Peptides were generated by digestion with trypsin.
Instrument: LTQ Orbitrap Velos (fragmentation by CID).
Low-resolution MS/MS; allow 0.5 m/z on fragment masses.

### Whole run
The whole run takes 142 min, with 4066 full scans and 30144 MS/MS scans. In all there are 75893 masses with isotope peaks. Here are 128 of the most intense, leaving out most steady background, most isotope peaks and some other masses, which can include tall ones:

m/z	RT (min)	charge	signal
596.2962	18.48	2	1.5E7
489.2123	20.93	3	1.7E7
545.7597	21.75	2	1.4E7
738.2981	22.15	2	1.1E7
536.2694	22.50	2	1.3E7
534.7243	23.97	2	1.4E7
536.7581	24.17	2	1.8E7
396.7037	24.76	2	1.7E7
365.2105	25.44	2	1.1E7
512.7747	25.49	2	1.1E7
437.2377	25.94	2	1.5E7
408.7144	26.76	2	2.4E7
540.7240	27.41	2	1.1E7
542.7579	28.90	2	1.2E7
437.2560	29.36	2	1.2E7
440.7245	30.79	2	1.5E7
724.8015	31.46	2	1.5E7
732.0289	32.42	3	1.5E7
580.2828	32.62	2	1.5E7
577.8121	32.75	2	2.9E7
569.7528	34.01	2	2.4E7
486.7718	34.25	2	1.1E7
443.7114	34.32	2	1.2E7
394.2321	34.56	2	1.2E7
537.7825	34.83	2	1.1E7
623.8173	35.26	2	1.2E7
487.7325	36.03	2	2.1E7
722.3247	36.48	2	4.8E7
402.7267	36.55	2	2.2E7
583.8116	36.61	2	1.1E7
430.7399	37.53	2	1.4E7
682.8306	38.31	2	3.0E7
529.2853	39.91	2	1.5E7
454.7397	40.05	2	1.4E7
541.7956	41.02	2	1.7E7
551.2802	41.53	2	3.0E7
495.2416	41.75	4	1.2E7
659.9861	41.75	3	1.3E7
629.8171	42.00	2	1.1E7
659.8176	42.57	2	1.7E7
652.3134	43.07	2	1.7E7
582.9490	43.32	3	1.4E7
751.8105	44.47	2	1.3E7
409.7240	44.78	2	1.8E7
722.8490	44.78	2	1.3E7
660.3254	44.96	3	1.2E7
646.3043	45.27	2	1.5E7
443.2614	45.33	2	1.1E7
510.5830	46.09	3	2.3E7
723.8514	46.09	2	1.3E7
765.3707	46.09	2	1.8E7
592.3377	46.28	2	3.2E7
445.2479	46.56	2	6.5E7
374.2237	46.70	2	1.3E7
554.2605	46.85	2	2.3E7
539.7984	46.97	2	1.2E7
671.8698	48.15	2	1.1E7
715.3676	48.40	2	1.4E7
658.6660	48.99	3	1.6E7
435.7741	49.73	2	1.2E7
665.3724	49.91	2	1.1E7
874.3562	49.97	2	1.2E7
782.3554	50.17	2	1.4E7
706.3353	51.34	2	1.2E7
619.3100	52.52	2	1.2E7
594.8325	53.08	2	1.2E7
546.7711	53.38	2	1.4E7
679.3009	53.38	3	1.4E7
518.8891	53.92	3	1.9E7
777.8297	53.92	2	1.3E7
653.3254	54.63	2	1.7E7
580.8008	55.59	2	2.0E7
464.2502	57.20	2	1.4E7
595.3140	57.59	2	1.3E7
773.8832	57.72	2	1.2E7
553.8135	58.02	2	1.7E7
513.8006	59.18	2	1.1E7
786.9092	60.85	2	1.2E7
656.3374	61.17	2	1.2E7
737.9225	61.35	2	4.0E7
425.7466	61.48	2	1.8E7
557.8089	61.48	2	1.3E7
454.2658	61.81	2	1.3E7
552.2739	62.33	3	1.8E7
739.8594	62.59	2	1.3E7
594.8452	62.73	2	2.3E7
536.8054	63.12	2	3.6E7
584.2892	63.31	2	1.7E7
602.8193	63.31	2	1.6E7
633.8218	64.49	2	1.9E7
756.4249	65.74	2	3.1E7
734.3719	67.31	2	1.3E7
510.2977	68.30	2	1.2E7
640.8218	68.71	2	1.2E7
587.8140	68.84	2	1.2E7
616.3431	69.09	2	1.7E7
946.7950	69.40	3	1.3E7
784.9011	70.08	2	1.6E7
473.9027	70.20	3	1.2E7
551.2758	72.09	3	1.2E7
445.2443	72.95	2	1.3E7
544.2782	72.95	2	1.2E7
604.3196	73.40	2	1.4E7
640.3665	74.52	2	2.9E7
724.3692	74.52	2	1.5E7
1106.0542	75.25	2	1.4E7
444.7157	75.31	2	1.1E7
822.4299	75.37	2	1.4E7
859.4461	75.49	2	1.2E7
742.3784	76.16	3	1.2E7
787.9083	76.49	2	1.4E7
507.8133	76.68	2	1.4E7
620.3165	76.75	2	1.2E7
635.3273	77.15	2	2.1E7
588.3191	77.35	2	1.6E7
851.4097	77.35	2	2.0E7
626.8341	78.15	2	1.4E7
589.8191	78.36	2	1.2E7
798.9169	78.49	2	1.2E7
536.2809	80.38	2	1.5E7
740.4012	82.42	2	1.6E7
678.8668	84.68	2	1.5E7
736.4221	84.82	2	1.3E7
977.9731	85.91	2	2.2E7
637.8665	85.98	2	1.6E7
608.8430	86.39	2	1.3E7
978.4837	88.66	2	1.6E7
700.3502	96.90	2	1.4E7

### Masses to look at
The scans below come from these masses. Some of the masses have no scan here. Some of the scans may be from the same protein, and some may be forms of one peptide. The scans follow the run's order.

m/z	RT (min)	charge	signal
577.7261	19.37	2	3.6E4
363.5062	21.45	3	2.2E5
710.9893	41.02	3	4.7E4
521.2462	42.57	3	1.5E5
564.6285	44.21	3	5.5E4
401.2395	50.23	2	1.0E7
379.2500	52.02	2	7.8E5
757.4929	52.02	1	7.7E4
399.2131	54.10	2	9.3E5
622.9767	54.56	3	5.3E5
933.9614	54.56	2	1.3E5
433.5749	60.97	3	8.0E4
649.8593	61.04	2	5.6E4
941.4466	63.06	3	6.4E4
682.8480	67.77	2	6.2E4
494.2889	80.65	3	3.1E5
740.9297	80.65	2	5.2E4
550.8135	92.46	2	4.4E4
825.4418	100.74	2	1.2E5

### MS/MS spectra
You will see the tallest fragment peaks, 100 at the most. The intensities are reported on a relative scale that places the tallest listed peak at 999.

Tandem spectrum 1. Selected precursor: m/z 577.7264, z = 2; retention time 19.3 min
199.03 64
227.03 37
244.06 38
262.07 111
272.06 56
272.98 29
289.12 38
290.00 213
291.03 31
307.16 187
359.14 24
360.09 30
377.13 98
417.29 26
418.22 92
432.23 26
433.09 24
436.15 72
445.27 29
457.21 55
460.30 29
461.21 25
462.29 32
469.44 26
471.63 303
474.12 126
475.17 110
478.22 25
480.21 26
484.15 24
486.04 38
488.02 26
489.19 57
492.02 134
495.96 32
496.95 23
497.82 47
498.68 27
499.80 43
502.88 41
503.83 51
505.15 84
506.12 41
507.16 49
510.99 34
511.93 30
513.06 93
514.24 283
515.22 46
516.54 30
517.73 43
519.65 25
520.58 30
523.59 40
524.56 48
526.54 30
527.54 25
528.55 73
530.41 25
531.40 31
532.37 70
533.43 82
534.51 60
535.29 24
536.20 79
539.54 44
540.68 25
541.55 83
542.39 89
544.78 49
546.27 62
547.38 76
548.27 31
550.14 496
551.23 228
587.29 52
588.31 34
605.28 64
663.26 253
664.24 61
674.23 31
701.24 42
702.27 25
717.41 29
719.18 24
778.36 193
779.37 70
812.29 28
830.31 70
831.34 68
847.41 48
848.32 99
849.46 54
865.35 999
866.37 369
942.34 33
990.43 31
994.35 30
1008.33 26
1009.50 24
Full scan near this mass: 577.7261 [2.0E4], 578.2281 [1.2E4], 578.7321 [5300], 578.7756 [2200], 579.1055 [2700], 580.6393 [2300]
Peak annotations:
865.35	y7
550.14	y4
866.37	y7+i
663.26	y5
551.23	y4+i
290.00	b2
778.36	y6
307.16	y2
492.02	b4
474.12	b4-H2O
262.07	a2
848.32	b7
377.13	b3
418.22	y3-H2O
436.15	y3
830.31	b7-H2O
779.37	y6+i
605.28	b5
664.24	y5+i
272.06	b2-H2O
849.46	b7+i
587.29	b5-H2O
701.24	b6-H2O
289.12	y2-H2O
994.35	y8
1008.33	b8
719.18	b6
359.14	b3-H2O
Peptide matches: {"C[+57.0215]ESDINEC[+57.0215]K": 0.99}

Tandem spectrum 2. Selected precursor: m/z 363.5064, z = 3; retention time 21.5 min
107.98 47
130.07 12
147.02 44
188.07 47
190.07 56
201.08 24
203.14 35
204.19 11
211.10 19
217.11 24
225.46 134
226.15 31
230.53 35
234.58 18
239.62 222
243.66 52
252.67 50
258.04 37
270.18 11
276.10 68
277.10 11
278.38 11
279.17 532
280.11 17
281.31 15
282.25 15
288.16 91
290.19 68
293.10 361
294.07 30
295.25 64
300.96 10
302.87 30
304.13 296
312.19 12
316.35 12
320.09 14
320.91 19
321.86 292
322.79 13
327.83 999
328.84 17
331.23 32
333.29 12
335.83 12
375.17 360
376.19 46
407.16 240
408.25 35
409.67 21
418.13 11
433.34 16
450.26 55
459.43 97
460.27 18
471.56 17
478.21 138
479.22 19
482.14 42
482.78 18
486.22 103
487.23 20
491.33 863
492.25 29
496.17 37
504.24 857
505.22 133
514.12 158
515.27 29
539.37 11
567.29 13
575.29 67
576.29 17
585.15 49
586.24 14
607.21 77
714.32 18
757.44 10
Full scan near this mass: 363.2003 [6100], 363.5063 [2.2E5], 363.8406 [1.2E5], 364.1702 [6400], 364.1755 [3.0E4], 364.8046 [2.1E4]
Peak annotations:
504.24	y4
279.17	y5-H2O^2
293.10	b5^2
375.17	y3
304.13	y2
407.16	y7-H2O^2
514.12	b4
505.22	y4+i
486.22	y4-H2O or a4
288.16	y5^2
575.29	y5
252.67	y4^2
585.15	b5
188.07	y3^2
376.19	y3+i
258.04	b2
496.17	b4-H2O
515.27	b4+i
576.29	y5+i
586.24	b5+i
Peptide matches: {"EQQQAEAER": 0.45}

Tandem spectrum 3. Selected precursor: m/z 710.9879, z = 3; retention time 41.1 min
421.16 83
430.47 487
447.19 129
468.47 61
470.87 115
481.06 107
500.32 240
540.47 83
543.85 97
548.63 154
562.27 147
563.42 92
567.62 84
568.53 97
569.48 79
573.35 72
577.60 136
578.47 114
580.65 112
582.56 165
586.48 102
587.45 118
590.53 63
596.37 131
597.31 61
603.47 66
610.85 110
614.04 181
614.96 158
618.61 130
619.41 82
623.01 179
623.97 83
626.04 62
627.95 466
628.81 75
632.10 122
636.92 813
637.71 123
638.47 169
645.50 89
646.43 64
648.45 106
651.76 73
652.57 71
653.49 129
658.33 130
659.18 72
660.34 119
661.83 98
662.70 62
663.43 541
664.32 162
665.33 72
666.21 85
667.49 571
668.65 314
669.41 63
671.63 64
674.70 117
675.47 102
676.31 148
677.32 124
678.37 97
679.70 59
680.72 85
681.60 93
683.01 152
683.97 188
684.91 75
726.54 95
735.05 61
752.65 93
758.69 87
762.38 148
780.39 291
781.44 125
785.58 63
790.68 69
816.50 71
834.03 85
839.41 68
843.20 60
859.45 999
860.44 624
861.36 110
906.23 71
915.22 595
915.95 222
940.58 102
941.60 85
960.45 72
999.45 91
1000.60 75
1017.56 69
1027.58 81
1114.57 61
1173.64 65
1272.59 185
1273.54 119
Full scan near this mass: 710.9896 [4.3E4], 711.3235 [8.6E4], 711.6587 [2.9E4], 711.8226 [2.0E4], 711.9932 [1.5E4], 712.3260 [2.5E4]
Peak annotations:
859.45	y8
636.92	b12^2
860.44	y8+i
667.49	y13-H2O^2 or b6
663.43	y6
430.47	y8^2
627.95	b12-H2O^2
780.39	b7
1272.59	b12
664.32	y6+i
762.38	y7
676.31	y13^2 or b13-H2O^2
562.27	y5
596.37	y12^2
447.19	y4
781.44	b7+i
1273.54	b12+i
470.87	b8^2
586.48	b11^2
834.03	b16-H2O^2
960.45	y9
1017.56	y10
785.58	b15^2
735.05	b14^2
1114.57	b10
Peptide matches: {"M[+15.9949]HPVEGIC[+57.0215]SSGTPVTDSQGR": 0.98}

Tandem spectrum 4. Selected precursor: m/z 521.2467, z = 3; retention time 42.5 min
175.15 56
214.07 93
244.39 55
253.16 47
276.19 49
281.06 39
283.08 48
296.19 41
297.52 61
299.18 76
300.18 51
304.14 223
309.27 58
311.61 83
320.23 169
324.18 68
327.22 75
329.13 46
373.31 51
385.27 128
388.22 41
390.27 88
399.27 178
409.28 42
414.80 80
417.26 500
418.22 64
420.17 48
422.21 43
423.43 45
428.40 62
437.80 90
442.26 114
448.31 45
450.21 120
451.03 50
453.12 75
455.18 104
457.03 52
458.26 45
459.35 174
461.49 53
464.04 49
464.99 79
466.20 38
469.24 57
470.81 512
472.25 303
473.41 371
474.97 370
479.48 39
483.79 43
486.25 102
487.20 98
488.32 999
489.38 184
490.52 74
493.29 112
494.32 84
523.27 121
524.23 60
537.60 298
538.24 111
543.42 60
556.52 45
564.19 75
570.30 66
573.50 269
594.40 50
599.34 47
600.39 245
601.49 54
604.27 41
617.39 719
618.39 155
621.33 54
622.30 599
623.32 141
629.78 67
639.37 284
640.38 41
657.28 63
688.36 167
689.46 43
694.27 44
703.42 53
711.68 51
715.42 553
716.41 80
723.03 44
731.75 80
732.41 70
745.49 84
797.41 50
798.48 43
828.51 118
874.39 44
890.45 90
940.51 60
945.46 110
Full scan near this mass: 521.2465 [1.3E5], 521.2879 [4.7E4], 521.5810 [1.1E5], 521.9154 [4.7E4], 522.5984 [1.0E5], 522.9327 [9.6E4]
Peak annotations:
488.32	y4 or b4
617.39	y5
417.26	b3
473.41	y8^2 or b8^2
537.60	b9^2 or y9^2
573.50	y10^2
600.39	y5-NH3 or b5-NH3
399.27	b3-H2O
688.36	b6
618.39	y5+i
945.46	b8 or y8
437.80	y7^2
745.49	y6
418.22	b3+i
175.15	y1
373.31	y6^2
874.39	y7
689.46	b6+i
409.28	b7^2
Peptide matches: {"EMRAEAEQQ[+0.9840]LQ[+0.9840]AR": 0.75, "EMRAEAEQ[+0.9840]Q[+0.9840]LQAR": 0.10, "EMRAEAEQ[+0.9840]QLQ[+0.9840]AR": 0.10}

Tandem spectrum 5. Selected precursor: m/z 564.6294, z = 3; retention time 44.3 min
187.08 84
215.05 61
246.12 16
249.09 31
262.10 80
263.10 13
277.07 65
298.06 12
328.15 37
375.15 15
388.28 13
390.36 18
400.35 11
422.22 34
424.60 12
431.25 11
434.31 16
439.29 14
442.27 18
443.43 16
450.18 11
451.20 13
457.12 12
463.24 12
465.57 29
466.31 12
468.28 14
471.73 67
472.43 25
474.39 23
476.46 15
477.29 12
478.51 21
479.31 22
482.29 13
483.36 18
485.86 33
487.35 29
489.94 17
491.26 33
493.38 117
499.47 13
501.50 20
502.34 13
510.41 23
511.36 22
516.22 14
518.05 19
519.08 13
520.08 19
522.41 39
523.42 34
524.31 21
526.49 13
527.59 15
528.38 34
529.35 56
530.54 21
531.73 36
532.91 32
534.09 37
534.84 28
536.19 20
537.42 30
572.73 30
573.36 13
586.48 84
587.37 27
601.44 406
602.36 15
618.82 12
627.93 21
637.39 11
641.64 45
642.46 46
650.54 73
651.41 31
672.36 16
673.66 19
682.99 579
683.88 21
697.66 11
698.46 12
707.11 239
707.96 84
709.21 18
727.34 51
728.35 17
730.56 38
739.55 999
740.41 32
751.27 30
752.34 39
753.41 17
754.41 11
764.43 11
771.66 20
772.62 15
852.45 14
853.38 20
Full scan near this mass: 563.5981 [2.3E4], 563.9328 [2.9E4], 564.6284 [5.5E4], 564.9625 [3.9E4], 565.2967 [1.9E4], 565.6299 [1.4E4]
Peak annotations:
739.55	y14^2
682.99	y13^2
601.44	y12^2
493.38	y14^3
187.08	a2
215.05	b2
529.35	y10^2
727.34	y7
328.15	b3
531.73	b10^2
491.26	b4
485.86	y9^2
572.73	y11^2
728.35	y7+i
Peptide matches: {"TIIYGSSSRPSGVPDR": 0.95}

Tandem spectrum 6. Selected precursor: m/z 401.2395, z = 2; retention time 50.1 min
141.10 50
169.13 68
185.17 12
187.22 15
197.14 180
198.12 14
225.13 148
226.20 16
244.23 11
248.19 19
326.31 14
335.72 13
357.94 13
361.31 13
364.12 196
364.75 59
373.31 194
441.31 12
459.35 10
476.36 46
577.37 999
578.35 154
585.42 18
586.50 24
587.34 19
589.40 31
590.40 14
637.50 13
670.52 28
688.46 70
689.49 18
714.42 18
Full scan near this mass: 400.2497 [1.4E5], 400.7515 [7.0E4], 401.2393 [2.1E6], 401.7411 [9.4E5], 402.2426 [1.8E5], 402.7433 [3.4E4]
Peak annotations:
688.46	y6
476.36	y4
589.40	y5
670.52	y6-H2O
689.49	y6+i
590.40	y5+i
Peptide matches: {"IVLDVDK": 0.80}

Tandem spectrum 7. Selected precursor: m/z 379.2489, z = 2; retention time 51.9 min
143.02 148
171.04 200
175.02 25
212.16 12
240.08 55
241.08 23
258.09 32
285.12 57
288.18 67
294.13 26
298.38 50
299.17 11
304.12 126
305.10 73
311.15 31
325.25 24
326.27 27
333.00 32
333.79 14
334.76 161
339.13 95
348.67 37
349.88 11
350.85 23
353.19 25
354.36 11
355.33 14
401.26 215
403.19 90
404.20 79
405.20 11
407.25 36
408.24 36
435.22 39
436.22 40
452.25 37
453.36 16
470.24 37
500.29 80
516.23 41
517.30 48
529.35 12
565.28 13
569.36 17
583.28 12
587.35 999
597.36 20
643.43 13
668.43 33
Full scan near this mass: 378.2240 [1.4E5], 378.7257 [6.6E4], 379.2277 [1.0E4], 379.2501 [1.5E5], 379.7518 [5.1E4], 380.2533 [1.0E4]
Peak annotations:
587.35	y5
401.26	y3
171.04	b2
143.02	a2
339.13	b4-H2O
500.29	y4
288.18	y2
240.08	b3-H2O
452.25	b5-H2O
470.24	b5
258.09	b3
294.13	y5^2
175.02	y1
350.85	y6^2
Peptide matches: {"GISVLLR": 0.85}

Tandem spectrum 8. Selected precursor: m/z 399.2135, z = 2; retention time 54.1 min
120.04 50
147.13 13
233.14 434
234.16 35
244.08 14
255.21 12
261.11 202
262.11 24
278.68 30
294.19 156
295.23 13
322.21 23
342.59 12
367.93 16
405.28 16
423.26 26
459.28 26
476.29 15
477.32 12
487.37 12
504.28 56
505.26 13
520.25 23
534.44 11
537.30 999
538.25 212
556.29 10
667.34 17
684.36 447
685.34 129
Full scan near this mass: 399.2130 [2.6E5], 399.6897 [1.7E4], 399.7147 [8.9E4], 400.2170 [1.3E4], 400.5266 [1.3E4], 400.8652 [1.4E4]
Peak annotations:
537.30	y5
684.36	y6
233.14	a2
538.25	y5+i
261.11	b2
294.19	y2
685.34	y6+i
504.28	b5
120.04	immonium F
520.25	y5-NH3
505.26	b5+i
147.13	y1
Peptide matches: {"LM[+15.9949]SGVFK": 0.98}

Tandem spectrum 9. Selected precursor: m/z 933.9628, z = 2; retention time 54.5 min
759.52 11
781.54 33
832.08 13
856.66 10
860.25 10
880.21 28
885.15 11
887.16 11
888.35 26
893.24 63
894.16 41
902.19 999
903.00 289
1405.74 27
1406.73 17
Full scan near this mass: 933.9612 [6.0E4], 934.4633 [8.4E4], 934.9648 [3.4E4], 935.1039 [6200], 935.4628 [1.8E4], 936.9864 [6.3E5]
Peak annotations:
1405.74	y13
1406.73	y13+i
Peptide matches: {"GM[+15.9949]TRPLSTLIGSSQSC[+57.0215]R": 0.90}

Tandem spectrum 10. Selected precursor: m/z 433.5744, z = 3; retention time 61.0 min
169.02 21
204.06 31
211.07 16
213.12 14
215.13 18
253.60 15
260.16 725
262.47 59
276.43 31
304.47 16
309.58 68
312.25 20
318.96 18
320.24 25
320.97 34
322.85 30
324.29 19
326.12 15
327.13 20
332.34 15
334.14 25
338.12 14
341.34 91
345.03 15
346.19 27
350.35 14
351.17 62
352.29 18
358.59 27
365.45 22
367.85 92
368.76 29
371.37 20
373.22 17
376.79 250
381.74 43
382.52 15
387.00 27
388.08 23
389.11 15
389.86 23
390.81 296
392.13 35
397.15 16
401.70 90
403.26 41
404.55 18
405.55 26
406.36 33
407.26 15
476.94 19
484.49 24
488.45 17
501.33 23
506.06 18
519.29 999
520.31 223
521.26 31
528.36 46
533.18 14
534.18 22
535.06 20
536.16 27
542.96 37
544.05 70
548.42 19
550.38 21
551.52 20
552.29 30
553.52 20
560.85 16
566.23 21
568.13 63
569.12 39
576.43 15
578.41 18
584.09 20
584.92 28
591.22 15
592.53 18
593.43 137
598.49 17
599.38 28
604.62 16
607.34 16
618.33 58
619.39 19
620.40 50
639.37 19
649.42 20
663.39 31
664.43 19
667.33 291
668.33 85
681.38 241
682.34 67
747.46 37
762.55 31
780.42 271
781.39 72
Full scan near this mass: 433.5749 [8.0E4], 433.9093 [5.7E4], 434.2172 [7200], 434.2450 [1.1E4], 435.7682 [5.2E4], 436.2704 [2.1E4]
Peak annotations:
519.29	y4
260.16	y2
390.81	b6^2
780.42	b6
593.43	y9^2
599.38	b5-H2O
Peptide matches: {"IQYLVYQMLK": 0.85}

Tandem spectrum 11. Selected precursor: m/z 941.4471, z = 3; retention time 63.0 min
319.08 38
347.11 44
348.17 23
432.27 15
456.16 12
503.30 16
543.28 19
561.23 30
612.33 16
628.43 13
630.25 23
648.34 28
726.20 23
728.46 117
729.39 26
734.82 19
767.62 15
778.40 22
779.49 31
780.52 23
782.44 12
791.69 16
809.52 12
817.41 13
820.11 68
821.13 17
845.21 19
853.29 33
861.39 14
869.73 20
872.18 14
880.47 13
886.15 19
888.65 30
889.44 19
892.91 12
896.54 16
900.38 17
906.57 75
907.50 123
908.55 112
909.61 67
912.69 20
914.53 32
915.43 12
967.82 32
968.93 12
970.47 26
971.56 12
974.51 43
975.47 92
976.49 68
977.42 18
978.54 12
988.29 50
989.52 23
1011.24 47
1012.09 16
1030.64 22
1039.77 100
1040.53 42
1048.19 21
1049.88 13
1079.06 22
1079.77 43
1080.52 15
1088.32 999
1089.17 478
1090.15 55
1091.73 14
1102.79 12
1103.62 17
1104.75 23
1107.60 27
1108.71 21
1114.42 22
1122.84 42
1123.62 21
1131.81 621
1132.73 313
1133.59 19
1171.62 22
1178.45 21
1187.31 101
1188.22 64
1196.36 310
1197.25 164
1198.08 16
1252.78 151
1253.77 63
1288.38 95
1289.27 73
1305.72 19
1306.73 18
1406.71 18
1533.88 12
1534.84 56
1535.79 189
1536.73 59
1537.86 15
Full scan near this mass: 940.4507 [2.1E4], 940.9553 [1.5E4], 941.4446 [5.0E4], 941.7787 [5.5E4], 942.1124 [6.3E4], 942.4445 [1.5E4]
Peak annotations:
1088.32	y22^2
1131.81	y23^2
1196.36	y24^2
1252.78	y25^2
728.46	y7
1187.31	y24-H2O^2
1039.77	y21^2
1288.38	y26^2
820.11	y16^2
988.29	b10
1011.24	y20^2
319.08	b3
914.53	y9
561.23	b5
648.34	b6
970.47	b10-H2O
729.39	y7+i
630.25	b6-H2O
1114.42	y11
1171.62	y12
1048.19	b21^2
971.56	b10-H2O+i
915.43	y9+i
Peptide matches: {"SC[+57.0215]ALESPGSVPVGIC[+57.0215]HGSLGEPQGNQGK": 0.99}

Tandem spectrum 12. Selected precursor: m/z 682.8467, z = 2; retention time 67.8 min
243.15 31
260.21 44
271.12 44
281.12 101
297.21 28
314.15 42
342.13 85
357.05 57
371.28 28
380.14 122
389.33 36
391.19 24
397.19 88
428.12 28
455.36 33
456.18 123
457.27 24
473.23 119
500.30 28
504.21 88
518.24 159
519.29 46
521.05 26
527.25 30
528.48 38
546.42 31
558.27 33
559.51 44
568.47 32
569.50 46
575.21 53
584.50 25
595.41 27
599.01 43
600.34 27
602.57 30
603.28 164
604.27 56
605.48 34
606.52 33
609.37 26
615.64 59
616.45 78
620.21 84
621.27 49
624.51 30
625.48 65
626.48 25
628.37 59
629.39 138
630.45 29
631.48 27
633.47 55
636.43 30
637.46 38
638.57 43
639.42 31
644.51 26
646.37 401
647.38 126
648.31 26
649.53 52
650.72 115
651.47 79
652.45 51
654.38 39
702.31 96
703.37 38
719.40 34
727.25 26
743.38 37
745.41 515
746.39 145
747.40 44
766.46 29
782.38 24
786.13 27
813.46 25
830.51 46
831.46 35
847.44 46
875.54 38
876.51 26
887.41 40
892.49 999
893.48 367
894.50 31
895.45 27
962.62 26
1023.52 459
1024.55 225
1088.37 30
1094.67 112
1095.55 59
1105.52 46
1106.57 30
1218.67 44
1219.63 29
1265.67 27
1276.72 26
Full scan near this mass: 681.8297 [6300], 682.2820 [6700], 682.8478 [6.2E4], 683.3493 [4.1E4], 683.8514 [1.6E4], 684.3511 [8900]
Peak annotations:
892.49	y7
745.41	y6
1023.52	y8
646.37	y5
893.48	y7+i
1024.55	y8+i
603.28	b6-NH3
518.24	y4
746.39	y6+i
629.39	y5-NH3
647.38	y5+i
456.18	b5-NH3
473.23	b5
1094.67	y9
702.31	b7-NH3
342.13	b4
620.21	b6
628.37	y5-H2O
1095.55	y9+i
604.27	b6-NH3+i
519.29	y4+i
1105.52	b10
847.44	b8
1218.67	b11
271.12	b3
260.21	y2
314.15	a4
703.37	b7-NH3+i
389.33	y3
719.40	b7
1106.57	b10+i
1219.63	b11+i
630.45	y5-NH3+i
500.30	y4-H2O
371.28	y3-H2O
1265.67	y11
457.27	b5-NH3+i
Peptide matches: {"VGNAMFVQEELK": 0.99}

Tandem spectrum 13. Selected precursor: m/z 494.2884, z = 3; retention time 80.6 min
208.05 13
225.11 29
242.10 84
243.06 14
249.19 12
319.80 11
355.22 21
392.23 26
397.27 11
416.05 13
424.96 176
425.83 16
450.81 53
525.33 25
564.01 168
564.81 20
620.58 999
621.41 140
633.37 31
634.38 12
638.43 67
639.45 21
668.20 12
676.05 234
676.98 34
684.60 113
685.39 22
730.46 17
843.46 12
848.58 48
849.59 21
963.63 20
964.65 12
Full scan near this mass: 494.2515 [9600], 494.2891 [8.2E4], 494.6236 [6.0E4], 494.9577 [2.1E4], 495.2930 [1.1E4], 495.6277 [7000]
Peak annotations:
620.58	y10^2
424.96	y7^2
564.01	y9^2
684.60	y11^2
242.10	b2
638.43	y5
848.58	y7
633.37	b5
225.11	b2-NH3
525.33	y4
355.22	b3
849.59	y7+i
639.45	y5+i
963.63	y8
730.46	b6
843.46	b7
964.65	y8+i
634.38	b5+i
397.27	y3
Peptide matches: {"IQLYDPILQIHK": 0.99}

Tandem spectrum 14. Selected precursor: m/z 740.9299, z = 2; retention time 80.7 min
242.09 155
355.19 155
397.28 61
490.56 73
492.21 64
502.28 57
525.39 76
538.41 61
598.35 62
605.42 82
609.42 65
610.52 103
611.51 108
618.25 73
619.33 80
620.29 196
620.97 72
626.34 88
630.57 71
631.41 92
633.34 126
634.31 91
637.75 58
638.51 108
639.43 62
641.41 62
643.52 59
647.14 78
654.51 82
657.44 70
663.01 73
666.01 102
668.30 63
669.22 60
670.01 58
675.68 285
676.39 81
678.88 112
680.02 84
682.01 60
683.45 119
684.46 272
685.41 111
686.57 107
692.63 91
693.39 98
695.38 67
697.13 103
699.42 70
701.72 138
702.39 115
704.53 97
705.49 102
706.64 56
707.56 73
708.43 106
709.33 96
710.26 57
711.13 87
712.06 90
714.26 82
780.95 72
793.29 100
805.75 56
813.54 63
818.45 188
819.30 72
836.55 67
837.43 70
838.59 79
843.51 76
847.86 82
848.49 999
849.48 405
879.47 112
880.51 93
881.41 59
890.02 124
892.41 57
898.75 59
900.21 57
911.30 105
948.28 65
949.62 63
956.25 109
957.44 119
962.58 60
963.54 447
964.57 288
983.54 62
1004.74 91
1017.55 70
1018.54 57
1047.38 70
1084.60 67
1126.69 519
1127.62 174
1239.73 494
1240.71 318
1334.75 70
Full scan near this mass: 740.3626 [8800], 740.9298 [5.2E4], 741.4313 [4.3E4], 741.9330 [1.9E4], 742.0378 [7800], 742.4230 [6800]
Same neutral mass as scan 13, at another charge and at about the same time. Shared peaks include that scan's b5, b7, y3, y4, y5, y7, y8 and y11^2.
Peak annotations:
848.49	y7
1126.69	y9
1239.73	y10
963.54	y8
849.48	y7+i
1240.71	y10+i
964.57	y8+i
684.46	y11^2
620.29	y10^2 or y5-H2O
1127.62	y9+i
242.09	b2
355.19	b3
633.34	b5
702.39	a6
638.51	y5
843.51	b7
525.39	y4
1334.75	b11
1084.60	b9
397.28	y3
Peptide matches: {"IQLYDPILQIHK": 0.99}

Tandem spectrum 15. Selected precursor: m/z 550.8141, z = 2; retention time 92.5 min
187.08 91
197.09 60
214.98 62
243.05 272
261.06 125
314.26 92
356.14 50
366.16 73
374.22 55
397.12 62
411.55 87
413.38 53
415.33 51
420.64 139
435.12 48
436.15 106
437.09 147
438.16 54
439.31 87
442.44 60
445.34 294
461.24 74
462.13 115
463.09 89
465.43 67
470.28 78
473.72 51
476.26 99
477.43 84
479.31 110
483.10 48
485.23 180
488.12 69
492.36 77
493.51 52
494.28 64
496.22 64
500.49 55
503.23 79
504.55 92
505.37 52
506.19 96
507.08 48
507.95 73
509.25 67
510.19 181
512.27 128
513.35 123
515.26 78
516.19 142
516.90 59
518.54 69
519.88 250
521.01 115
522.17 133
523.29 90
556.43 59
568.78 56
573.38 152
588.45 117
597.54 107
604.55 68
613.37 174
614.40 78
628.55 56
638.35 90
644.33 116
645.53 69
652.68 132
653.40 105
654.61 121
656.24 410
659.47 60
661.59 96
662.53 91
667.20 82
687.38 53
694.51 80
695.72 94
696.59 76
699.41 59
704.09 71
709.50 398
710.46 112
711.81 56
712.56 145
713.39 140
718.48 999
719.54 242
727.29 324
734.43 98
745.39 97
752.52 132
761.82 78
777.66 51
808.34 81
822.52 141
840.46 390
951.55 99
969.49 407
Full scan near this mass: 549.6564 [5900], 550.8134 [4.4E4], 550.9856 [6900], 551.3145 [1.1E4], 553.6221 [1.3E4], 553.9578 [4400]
Peak annotations:
656.24	b6
969.49	b9
840.46	b8
727.29	b7
445.34	y4
243.05	b2
510.19	b5-H2O
573.38	y5
822.52	b8-H2O
261.06	y2
644.33	y6
951.55	b9-H2O
745.39	y7
638.35	b6-H2O
374.22	y3
Peptide matches: {"EILTAQALEL": 0.99}

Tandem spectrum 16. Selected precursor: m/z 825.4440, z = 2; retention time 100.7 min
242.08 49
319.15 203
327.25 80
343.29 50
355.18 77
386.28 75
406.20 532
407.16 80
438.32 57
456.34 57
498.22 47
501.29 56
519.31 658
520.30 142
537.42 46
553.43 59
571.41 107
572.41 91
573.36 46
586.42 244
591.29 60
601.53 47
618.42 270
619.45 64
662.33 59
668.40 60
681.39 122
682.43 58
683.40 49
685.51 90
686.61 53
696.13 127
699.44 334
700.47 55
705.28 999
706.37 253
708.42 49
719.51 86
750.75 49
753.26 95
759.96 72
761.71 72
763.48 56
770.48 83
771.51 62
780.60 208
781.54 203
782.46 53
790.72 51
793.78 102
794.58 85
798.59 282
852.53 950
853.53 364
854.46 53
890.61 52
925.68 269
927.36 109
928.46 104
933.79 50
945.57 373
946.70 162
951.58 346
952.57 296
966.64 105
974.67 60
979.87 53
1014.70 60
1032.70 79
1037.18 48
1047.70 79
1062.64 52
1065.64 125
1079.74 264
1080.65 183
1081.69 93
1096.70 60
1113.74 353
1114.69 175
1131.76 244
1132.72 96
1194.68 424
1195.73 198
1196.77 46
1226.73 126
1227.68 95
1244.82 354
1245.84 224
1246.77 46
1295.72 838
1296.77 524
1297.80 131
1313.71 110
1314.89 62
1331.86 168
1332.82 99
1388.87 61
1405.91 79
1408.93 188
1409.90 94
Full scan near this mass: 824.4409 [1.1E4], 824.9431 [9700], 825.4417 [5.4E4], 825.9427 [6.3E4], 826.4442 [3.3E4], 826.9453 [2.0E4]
Peak annotations:
705.28	y13^2 or y7
852.53	y8
1295.72	y12
519.31	y5
406.20	y4
1296.77	y12+i
1194.68	y11
945.57	b9
853.53	y8+i
1244.82	b12
1113.74	b11-H2O
951.58	y9
699.44	b7
798.59	b8
618.42	y6
1079.74	y10
1131.76	b11
1245.84	b12+i
319.15	y3
1195.73	y11+i
1408.93	y13
1080.65	y10+i
1331.86	b13
946.70	b9+i
520.30	y5+i
696.13	y13-H2O^2
1226.73	b12-H2O
681.39	b7-H2O
1313.71	b13-H2O
571.41	b6
1332.82	b13+i
1132.72	b11+i
1227.68	b12-H2O+i
1409.90	y13+i
770.48	a8
327.25	a4
407.16	y4+i
1032.70	b10
355.18	b4
619.45	y6+i
1388.87	b14
1014.70	b10-H2O
553.43	b6-H2O
456.34	b5
438.32	b5-H2O
501.29	y5-H2O
700.47	b7+i
1062.64	y10-NH3
242.08	b3
Peptide matches: {"AGIITDQVFSVLSGKD": 0.99}

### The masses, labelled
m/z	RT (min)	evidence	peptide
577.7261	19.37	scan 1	C[+57.0215]ESDINEC[+57.0215]K
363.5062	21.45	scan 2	EQQQAEAER (only a guess)
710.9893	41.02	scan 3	M[+15.9949]HPVEGIC[+57.0215]SSGTPVTDSQGR
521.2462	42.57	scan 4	EMRAEAEQQ[+0.9840]LQ[+0.9840]AR (site uncertain)
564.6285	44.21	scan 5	TIIYGSSSRPSGVPDR
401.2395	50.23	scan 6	IVLDVDK (uncertain)
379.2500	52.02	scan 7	GISVLLR
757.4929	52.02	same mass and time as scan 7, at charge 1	GISVLLR
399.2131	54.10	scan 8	LM[+15.9949]SGVFK
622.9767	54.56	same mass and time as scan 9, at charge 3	GM[+15.9949]TRPLSTLIGSSQSC[+57.0215]R
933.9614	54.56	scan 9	GM[+15.9949]TRPLSTLIGSSQSC[+57.0215]R
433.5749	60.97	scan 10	IQYLVYQMLK
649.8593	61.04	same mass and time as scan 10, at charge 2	IQYLVYQMLK
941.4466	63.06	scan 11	SC[+57.0215]ALESPGSVPVGIC[+57.0215]HGSLGEPQGNQGK
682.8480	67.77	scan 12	VGNAMFVQEELK
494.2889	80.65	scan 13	IQLYDPILQIHK
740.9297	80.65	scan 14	IQLYDPILQIHK
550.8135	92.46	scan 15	EILTAQALEL
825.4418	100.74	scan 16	AGIITDQVFSVLSGKD